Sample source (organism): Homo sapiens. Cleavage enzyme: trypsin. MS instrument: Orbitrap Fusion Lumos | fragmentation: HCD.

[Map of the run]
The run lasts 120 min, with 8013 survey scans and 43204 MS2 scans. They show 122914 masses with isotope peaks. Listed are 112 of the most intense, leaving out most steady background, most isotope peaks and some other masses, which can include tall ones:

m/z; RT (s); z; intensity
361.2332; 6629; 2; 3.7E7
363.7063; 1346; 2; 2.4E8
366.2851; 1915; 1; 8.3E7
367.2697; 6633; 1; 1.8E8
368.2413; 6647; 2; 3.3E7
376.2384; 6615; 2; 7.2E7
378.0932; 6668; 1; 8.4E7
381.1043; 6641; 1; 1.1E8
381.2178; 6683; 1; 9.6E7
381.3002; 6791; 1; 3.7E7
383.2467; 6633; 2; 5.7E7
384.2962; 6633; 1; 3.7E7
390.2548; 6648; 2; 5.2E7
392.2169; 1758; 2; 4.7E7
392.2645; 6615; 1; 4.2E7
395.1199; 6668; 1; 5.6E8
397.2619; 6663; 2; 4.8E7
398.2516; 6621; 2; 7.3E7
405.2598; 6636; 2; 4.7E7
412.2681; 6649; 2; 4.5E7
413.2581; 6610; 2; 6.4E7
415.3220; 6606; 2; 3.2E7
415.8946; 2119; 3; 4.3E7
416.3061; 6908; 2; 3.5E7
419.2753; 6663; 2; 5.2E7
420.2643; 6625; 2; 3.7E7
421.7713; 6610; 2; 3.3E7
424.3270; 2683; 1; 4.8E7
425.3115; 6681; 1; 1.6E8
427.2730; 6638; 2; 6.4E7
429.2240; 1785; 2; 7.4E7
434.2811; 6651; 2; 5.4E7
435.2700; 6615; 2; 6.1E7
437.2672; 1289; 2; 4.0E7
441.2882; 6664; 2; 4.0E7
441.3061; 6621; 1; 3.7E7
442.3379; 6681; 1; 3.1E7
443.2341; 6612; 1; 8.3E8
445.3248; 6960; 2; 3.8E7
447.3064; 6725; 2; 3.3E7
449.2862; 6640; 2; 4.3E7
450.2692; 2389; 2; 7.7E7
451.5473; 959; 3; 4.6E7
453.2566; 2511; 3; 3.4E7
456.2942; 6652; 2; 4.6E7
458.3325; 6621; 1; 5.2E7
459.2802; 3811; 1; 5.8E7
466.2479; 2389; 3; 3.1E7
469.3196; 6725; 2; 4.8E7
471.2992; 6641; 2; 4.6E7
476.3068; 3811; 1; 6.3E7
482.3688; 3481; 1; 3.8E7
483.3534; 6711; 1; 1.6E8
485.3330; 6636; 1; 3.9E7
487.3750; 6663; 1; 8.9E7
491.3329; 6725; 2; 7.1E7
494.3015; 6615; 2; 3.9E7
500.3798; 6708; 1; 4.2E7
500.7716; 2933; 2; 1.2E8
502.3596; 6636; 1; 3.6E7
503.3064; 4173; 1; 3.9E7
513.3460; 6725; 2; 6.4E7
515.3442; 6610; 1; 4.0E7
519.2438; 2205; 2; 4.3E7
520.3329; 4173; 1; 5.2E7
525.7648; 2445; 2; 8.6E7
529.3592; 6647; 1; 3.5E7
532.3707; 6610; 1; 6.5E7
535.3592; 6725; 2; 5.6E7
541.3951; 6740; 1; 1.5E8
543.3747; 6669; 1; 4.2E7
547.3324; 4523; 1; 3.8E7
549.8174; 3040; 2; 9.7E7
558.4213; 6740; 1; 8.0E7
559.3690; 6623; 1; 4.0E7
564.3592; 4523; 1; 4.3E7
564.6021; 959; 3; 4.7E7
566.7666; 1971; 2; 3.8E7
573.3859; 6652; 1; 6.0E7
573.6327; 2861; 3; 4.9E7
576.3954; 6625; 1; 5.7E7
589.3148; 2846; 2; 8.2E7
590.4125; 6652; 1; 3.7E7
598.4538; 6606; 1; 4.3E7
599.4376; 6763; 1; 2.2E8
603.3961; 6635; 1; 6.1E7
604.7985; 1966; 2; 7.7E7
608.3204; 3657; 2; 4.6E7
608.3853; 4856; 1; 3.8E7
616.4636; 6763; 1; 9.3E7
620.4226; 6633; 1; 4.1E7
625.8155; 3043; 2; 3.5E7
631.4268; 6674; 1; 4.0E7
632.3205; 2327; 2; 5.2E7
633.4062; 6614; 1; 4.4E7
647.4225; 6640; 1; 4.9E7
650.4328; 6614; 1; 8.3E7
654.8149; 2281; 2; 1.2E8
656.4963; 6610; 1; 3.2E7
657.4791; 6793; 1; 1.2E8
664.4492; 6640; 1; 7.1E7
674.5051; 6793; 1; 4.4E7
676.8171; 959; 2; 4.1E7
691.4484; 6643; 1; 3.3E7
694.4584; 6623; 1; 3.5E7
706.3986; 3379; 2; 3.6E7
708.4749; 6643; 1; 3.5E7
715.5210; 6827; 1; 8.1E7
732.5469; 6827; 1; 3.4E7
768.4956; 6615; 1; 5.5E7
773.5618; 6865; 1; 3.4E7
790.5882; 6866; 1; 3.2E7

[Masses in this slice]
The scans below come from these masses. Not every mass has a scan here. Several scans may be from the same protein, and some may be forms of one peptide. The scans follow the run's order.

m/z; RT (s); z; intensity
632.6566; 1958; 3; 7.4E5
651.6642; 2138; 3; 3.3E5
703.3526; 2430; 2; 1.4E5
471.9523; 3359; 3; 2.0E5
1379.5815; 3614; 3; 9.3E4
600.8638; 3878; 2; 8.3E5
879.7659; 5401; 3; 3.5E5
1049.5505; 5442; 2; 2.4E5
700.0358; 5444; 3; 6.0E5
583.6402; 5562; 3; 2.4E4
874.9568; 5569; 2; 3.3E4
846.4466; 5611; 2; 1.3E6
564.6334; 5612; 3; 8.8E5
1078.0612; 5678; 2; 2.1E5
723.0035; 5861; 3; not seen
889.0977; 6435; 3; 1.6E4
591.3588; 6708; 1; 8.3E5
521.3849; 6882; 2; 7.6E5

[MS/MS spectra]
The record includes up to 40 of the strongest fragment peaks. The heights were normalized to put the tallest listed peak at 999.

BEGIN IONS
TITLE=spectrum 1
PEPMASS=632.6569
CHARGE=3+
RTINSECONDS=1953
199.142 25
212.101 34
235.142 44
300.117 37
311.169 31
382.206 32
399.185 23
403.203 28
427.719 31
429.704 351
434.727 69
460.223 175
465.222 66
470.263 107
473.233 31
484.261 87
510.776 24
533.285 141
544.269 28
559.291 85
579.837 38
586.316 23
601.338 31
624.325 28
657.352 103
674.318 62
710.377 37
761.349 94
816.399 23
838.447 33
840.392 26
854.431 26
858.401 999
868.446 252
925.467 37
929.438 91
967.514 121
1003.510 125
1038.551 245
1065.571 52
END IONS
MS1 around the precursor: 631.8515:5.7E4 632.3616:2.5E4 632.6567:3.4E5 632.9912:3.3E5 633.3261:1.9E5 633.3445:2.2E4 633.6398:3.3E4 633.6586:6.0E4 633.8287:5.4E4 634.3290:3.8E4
Sequence: IKTDGAAPNVAPSDVGGGGGR
ID confidence: 0.99
Protein: Contactin-1 (CNTN1, Q12860)
Assigned peaks: 212.101: internal PN; 300.117: internal PSD; 311.169: internal PNV; 382.206: internal APNV; 399.185: internal PSDV; 403.203: y(5); 429.704: y(10)++; 434.727: b(9)++; 460.223: y(6); 465.222: y(11)++; 484.261: b(10)++; 510.776: b(11)-H2O++; 559.291: y(7); 586.316: b(6); 657.352: b(7); 674.318: y(8); 761.349: y(9); 840.392: y(10)-H2O; 858.401: y(10); 868.446: b(9); 929.438: y(11); 967.514: b(10); 1038.551: b(11)

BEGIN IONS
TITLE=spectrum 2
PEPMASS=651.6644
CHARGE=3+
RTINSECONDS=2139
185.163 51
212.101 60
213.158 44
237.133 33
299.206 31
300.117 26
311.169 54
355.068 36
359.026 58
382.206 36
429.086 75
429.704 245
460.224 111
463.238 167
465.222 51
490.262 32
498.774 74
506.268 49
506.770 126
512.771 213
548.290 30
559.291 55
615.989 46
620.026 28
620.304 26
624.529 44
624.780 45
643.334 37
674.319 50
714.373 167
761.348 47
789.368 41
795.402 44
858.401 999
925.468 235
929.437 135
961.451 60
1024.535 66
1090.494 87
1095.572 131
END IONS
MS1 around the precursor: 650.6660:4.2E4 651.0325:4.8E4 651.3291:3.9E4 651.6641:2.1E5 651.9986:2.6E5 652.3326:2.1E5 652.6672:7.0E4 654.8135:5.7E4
Sequence: (+57.02)-IKTDGAAPNVAPSDVGGGGGR
ID confidence: 0.40
Runners-up: IK(+57.02)TDGAAPNVAPSDVGGGGGR (prob. 0.20)
Protein: Contactin-1 (CNTN1, Q12860), if the peptide is right
Assigned peaks under the best match: 212.101: internal PN; 299.206: b(2); 300.117: internal PSD; 311.169: internal PNV; 382.206: internal APNV; 429.704: y(10)++; 460.224: y(6); 463.238: b(9)++; 465.222: y(11)++; 512.771: b(10)++; 548.290: b(11)++; 559.291: y(7); 620.304: y(14)++; 643.334: b(6); 674.319: y(8); 714.373: b(7); 761.348: y(9); 795.402: b(17)-H2O++; 858.401: y(10); 925.468: b(9); 929.437: y(11); 1024.535: b(10); 1095.572: b(11)

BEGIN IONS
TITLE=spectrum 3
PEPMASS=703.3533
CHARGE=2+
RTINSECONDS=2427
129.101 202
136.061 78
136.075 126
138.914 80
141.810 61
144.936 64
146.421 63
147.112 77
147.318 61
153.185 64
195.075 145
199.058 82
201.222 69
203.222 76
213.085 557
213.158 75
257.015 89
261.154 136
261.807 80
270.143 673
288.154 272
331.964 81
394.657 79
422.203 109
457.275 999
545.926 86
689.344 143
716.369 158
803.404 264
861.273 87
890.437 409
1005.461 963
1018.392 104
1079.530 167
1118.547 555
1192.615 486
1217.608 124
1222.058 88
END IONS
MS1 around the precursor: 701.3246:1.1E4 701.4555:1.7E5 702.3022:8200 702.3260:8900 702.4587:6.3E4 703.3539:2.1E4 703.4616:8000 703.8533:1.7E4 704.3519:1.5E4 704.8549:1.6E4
Sequence: STVIDSSC(+57.02)VPVNK
ID confidence: 0.99
Protein: Proton myo-inositol cotransporter (SLC2A13, Q96QE2)
Assigned peaks: 129.101: y(1)-H2O; 147.112: y(1); 213.158: internal VI; 261.154: y(2); 270.143: b(3)-H2O; 288.154: b(3); 457.275: y(4); 716.369: y(6); 803.404: y(7); 890.437: y(8); 1005.461: y(9); 1118.547: y(10); 1217.608: y(11)

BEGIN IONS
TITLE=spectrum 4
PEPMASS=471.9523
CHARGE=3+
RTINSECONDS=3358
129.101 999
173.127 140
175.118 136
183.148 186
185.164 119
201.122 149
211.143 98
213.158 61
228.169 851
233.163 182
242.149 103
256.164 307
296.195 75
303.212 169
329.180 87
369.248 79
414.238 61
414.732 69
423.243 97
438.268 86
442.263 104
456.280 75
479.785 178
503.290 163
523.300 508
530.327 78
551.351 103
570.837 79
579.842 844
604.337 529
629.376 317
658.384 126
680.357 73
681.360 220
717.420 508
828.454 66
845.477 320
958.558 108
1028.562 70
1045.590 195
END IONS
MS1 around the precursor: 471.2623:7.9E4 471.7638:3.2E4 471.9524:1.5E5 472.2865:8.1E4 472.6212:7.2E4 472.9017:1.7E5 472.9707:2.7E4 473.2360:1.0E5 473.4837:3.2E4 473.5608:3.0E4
Sequence: (+57.02)-VVISLQLTAEKR
ID confidence: 0.85
Protein: Peroxiredoxin-6 (PRDX6, P30041)
Assigned peaks: 129.101: a(1); 173.127: internal IS-CO; 175.118: y(1); 185.164: internal VI-CO; 201.122: internal IS; 213.158: internal VI; 228.169: a(2); 242.149: internal LQ; 256.164: b(2); 303.212: y(2); 329.180: internal SLQ; 369.248: b(3); 414.732: y(7)-NH3++; 423.243: y(7)++; 438.268: b(4)-H2O; 442.263: internal ISLQ; 456.280: b(4); 479.785: y(8)++; 503.290: y(4); 523.300: y(9)++; 551.351: b(5)-H2O; 570.837: y(10)-H2O++; 579.842: y(10)++; 604.337: y(5); 629.376: y(11)++; 717.420: y(6); 828.454: y(7)-NH3; 845.477: y(7); 958.558: y(8); 1028.562: y(9)-NH3; 1045.590: y(9)

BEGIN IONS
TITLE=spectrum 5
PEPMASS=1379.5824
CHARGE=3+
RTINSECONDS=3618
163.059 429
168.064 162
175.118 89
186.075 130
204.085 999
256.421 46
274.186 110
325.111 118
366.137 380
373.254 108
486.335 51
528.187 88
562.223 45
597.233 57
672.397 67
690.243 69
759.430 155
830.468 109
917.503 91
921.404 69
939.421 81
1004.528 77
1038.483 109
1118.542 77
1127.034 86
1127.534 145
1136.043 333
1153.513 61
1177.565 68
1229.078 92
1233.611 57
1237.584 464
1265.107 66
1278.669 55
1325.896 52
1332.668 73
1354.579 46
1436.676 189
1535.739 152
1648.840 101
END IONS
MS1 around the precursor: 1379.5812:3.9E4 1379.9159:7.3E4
Sequence: YTC(+57.02)TAQTIVDN(+1864.63)SSASADLVVR with an M+1 precursor
ID confidence: 0.90
Protein: Contactin-1 (CNTN1, Q12860)
Assigned peaks: 168.064: oxonium HexNAc-2H2O; 175.118: y(1); 186.075: oxonium HexNAc-H2O; 204.085: oxonium HexNAc; 274.186: y(2); 366.137: oxonium HexHexNAc; 373.254: y(3); 486.335: y(4); 528.187: oxonium Hex2HexNAc; 597.233: b(5); 672.397: y(6); 759.430: y(7); 830.468: y(8); 917.503: y(9); 921.404: b(8)-H2O; 939.421: b(8); 1004.528: y(10); 1038.483: b(9); 1136.043: Y0++; 1153.513: b(10); 1233.611: y(12); 1237.584: Y1++; 1332.668: y(13); 1354.579: b(12)

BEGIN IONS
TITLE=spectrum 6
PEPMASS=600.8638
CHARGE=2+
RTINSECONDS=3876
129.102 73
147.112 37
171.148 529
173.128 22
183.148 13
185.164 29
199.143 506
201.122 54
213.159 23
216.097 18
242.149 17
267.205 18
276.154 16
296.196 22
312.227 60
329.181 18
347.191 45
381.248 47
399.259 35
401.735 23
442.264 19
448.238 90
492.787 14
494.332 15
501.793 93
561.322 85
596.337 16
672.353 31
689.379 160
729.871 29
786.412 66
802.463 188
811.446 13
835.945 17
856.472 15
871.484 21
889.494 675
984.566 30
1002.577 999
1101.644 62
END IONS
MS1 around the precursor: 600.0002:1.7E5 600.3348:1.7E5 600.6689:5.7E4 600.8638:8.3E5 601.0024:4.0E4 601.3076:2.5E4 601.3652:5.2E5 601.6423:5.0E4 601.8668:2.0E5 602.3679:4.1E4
Sequence: VVISLQLTAEK
ID confidence: 0.99
Protein: Peroxiredoxin-6 (PRDX6, P30041)
Assigned peaks: 129.102: y(1)-H2O; 147.112: y(1); 171.148: a(2); 173.128: internal IS-CO; 185.164: internal VI-CO; 199.143: b(2); 201.122: internal IS; 213.159: internal VI; 242.149: internal LQ; 276.154: y(2); 312.227: b(3); 329.181: y(3)-H2O; 347.191: y(3); 381.248: b(4)-H2O; 399.259: b(4); 401.735: y(7)++; 442.264: internal ISLQ; 448.238: y(4); 492.787: y(9)-H2O++; 494.332: b(5)-H2O; 501.793: y(9)++; 561.322: y(5); 672.353: y(6)-NH3; 689.379: y(6); 802.463: y(7); 871.484: y(8)-H2O; 889.494: y(8); 984.566: y(9)-H2O; 1002.577: y(9); 1101.644: y(10)

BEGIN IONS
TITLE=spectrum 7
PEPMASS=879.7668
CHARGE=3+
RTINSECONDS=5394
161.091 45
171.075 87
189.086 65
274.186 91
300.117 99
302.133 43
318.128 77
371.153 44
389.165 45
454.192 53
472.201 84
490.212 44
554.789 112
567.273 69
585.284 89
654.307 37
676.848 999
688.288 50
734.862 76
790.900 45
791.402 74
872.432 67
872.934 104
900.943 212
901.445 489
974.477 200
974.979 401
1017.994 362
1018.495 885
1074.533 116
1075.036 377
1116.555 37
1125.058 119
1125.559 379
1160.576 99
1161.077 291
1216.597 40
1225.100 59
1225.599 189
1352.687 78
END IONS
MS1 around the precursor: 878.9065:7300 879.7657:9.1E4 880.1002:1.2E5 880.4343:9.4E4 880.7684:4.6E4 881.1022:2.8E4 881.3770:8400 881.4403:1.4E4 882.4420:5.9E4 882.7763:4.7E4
Sequence: STEATLSFGYLDPFPPEERPEVR
ID confidence: 0.99
Protein: Contactin-1 (CNTN1, Q12860)
Assigned peaks: 161.091: a(2); 171.075: b(2)-H2O; 189.086: b(2); 274.186: y(2); 300.117: b(3)-H2O; 302.133: internal TEA; 318.128: b(3); 371.153: b(4)-H2O; 389.165: b(4); 472.201: b(5)-H2O; 490.212: b(5); 554.789: y(9)++; 585.284: b(6)-H2O; 676.848: y(11)++; 790.900: y(13)++; 791.402: y(13)++ iso1; 872.432: y(14)++; 872.934: y(14)++ iso1; 900.943: y(15)++; 974.477: y(16)++; 974.979: y(16)++ iso1; 1017.994: y(17)++; 1074.533: y(18)++; 1116.555: y(19)-NH3++; 1125.058: y(19)++; 1160.576: y(20)++; 1225.100: y(21)++; 1352.687: y(11)

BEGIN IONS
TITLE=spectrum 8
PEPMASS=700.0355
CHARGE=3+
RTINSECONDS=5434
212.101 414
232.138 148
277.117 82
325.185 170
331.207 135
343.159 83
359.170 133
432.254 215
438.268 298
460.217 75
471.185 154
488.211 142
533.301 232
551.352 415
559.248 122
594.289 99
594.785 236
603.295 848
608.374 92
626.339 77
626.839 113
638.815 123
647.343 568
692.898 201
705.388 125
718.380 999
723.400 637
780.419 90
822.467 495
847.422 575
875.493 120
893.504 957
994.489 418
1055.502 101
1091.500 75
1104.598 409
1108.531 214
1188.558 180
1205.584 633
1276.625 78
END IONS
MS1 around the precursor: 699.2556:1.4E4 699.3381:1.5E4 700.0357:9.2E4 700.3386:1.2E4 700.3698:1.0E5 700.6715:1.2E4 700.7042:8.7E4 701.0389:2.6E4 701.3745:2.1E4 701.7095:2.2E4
Sequence: PGGLLLGDVAPNFEANTTVGR
ID confidence: 0.99
Protein: Peroxiredoxin-6 (PRDX6, P30041)
Assigned peaks: 212.101: b(3); 232.138: y(2); 277.117: internal FE; 325.185: b(4); 331.207: y(3); 343.159: internal GDVA; 359.170: internal PNF; 432.254: y(4); 438.268: b(5); 488.211: internal PNFE; 533.301: y(5); 551.352: b(6); 559.248: internal PNFEA; 594.289: y(11)-H2O++; 594.785: y(11)-NH3++; 603.295: y(11)++; 608.374: b(7); 638.815: y(12)++; 647.343: y(6); 705.388: b(8)-H2O; 718.380: y(7); 723.400: b(8); 822.467: b(9); 847.422: y(8); 875.493: b(10)-H2O; 893.504: b(10); 994.489: y(9); 1091.500: y(10)-NH3; 1104.598: b(12); 1108.531: y(10); 1188.558: y(11)-NH3; 1205.584: y(11); 1276.625: y(12)

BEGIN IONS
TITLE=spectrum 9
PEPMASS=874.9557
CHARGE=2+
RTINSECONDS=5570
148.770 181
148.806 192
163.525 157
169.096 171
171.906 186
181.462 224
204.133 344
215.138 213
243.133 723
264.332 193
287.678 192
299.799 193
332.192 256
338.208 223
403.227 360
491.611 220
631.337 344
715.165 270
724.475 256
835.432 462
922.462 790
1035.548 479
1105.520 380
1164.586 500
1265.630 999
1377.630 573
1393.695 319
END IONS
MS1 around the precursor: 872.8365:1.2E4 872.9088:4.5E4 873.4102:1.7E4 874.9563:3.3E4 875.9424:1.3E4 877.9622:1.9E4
Sequence: unknown

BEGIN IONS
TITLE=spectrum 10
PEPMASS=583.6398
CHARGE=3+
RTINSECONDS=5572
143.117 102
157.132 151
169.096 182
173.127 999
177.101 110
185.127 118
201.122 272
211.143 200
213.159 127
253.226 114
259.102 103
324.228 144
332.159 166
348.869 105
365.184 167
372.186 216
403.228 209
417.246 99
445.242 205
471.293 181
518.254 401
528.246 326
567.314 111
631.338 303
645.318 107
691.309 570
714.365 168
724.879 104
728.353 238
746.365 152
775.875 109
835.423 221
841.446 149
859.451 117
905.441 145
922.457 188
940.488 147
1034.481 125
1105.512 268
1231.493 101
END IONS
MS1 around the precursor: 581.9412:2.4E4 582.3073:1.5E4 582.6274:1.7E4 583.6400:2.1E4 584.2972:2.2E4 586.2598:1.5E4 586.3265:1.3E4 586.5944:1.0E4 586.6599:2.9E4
Sequence: ELLQTELSGFLDAQK(+57.02)
ID confidence: 0.30
Protein: Protein S100-A1 (S100A1, P23297), if the peptide is right
Assigned peaks: 403.228: y(3); 518.254: y(4); 567.314: b(5)-H2O; 631.338: y(5); 714.365: b(6); 835.423: y(7); 905.441: y(8)-NH3; 922.457: y(8)

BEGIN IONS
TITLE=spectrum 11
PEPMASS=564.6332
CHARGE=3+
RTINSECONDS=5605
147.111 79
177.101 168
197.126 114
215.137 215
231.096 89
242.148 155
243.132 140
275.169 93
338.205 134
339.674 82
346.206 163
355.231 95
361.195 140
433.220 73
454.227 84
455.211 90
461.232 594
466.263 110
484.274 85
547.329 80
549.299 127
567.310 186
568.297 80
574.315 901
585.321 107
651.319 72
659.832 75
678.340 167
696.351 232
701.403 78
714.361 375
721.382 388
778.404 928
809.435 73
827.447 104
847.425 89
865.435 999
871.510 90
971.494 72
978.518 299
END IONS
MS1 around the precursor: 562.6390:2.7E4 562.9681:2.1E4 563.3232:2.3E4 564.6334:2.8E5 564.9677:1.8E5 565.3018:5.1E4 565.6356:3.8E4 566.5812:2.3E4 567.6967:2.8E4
Sequence: ELLQTELSGFLDAQK
ID confidence: 0.99
Protein: Protein S100-A1 (S100A1, P23297)
Assigned peaks: 147.111: y(1); 215.137: a(2); 231.096: internal TE; 242.148: internal LQ; 243.132: b(2); 275.169: y(2); 338.205: b(3)-H2O; 346.206: y(3); 355.231: internal LLQ; 361.195: y(6)++; 433.220: y(8)++; 461.232: y(4); 466.263: b(4)-H2O; 484.274: b(4); 567.310: b(5)-H2O; 568.297: b(5)-NH3; 574.315: y(5); 585.321: b(5); 659.832: y(12)-H2O++; 696.351: b(6)-H2O; 714.361: b(6); 721.382: y(6); 778.404: y(7); 809.435: b(7)-H2O; 827.447: b(7); 847.425: y(8)-H2O; 865.435: y(8); 971.494: b(9); 978.518: y(9)

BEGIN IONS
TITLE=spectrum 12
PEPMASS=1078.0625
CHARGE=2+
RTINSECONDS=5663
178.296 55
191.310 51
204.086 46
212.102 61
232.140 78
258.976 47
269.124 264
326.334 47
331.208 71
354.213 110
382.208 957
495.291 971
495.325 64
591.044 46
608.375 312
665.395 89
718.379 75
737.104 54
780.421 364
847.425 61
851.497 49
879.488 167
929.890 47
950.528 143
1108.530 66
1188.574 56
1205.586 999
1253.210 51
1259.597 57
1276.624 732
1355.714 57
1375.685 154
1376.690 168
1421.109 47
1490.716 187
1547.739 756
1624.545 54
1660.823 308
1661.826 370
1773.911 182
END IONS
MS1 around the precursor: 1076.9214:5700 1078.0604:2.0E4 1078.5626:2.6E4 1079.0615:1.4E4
Relative to scan 8, the neutral mass is about 57.03 Da heavier. Recurring here: that scan's y(2), y(3), y(7), y(8), y(10), y(11) and y(12). Moved by the same mass: that scan's b(3) to 269.124, b(4) to 382.208, b(5) to 495.291, b(6) to 608.375, b(7) to 665.395.
Sequence: (+57.02)-PGGLLLGDVAPNFEANTTVGR
ID confidence: 0.70
Protein: Peroxiredoxin-6 (PRDX6, P30041), if the peptide is right
Assigned peaks: 212.102: b(2); 232.140: y(2); 269.124: b(3); 331.208: y(3); 354.213: a(4); 382.208: b(4); 495.291: b(5); 608.375: b(6); 665.395: b(7); 718.379: y(7); 780.421: b(8); 847.425: y(8); 851.497: a(9); 879.488: b(9); 950.528: b(10); 1108.530: y(10); 1205.586: y(11); 1259.597: y(12)-NH3; 1276.624: y(12); 1375.685: y(13); 1376.690: y(13) iso1; 1490.716: y(14); 1547.739: y(15); 1660.823: y(16); 1661.826: y(16) iso1; 1773.911: y(17)

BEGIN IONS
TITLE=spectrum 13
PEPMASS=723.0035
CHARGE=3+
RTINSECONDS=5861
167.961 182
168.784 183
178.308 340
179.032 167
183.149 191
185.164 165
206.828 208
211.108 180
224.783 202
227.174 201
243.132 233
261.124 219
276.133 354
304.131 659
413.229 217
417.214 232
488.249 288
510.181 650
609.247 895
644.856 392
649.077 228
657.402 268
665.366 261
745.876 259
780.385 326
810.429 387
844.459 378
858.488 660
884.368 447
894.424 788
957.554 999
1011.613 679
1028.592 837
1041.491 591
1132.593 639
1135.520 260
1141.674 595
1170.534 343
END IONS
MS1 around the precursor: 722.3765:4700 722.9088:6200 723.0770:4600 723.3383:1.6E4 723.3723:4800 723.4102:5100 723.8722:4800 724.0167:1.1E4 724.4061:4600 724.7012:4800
Sequence: (+57.02)-SSYDVFQLEFNDGAYNIK
ID confidence: 0.35
Protein: Fascin (FSCN1, Q16658), if the peptide is right
Assigned peaks: 510.181: b(4); 609.247: b(5); 780.385: y(7); 884.368: b(7); 894.424: y(8); 1041.491: y(9); 1170.534: y(10)

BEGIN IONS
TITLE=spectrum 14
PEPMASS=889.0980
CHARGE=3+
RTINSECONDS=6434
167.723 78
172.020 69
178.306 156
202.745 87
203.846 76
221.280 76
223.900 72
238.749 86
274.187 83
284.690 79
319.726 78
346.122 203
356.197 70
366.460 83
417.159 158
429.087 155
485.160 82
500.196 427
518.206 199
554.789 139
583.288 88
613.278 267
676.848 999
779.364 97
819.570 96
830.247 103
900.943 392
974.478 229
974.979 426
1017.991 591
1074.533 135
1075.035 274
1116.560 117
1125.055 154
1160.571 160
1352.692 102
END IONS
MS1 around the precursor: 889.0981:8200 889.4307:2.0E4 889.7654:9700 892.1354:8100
Sequence: (+27.99)-STEATLSFGYLDPFPPEERPEVR
ID confidence: 0.40
Protein: Contactin-1 (CNTN1, Q12860), if the peptide is right
Assigned peaks: 274.187: y(2); 346.122: b(3); 417.159: b(4); 500.196: b(5)-H2O; 518.206: b(5); 554.789: y(9)++; 613.278: b(6)-H2O; 676.848: y(11)++; 900.943: y(15)++; 974.478: y(16)++; 974.979: y(16)++ iso1; 1017.991: y(17)++; 1074.533: y(18)++; 1075.035: y(18)++ iso1; 1125.055: y(19)++; 1160.571: y(20)++; 1352.692: y(11)

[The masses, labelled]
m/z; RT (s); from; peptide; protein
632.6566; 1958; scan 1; IKTDGAAPNVAPSDVGGGGGR; CNTN1
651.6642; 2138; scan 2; (+57.02)-IKTDGAAPNVAPSDVGGGGGR (only a guess); CNTN1, if the peptide is right
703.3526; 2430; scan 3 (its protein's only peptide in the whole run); STVIDSSC(+57.02)VPVNK; SLC2A13 (rests on one peptide)
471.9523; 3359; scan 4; (+57.02)-VVISLQLTAEKR; PRDX6
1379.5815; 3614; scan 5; YTC(+57.02)TAQTIVDN(+1864.63)SSASADLVVR with an M+1 precursor; CNTN1
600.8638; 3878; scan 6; VVISLQLTAEK; PRDX6
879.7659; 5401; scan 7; STEATLSFGYLDPFPPEERPEVR; CNTN1
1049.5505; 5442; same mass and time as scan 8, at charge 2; PGGLLLGDVAPNFEANTTVGR; PRDX6
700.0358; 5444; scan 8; PGGLLLGDVAPNFEANTTVGR; PRDX6
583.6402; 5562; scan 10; ELLQTELSGFLDAQK(+57.02) (only a guess); S100A1, if the peptide is right
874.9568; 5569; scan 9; unknown; -
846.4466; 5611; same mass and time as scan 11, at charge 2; ELLQTELSGFLDAQK; S100A1
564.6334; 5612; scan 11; ELLQTELSGFLDAQK; S100A1
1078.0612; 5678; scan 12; (+57.02)-PGGLLLGDVAPNFEANTTVGR (uncertain); PRDX6, if the peptide is right
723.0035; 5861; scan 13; (+57.02)-SSYDVFQLEFNDGAYNIK (only a guess); FSCN1, if the peptide is right
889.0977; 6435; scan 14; (+27.99)-STEATLSFGYLDPFPPEERPEVR (only a guess); CNTN1, if the peptide is right
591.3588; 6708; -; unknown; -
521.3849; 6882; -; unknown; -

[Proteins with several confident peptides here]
- Scans 1, 5 and 7: 3 peptides of Contactin-1 (CNTN1, Q12860). These scans cover residues 125-147, 581-601 and 699-719 of its 1018 residues. Scans 2 and 14 may belong here too.
- Scans 4, 6 and 8: 3 peptides of Peroxiredoxin-6 (PRDX6, P30041). These scans cover residues 2-22 and 163-174 of its 224 residues. Scan 12 may belong here too.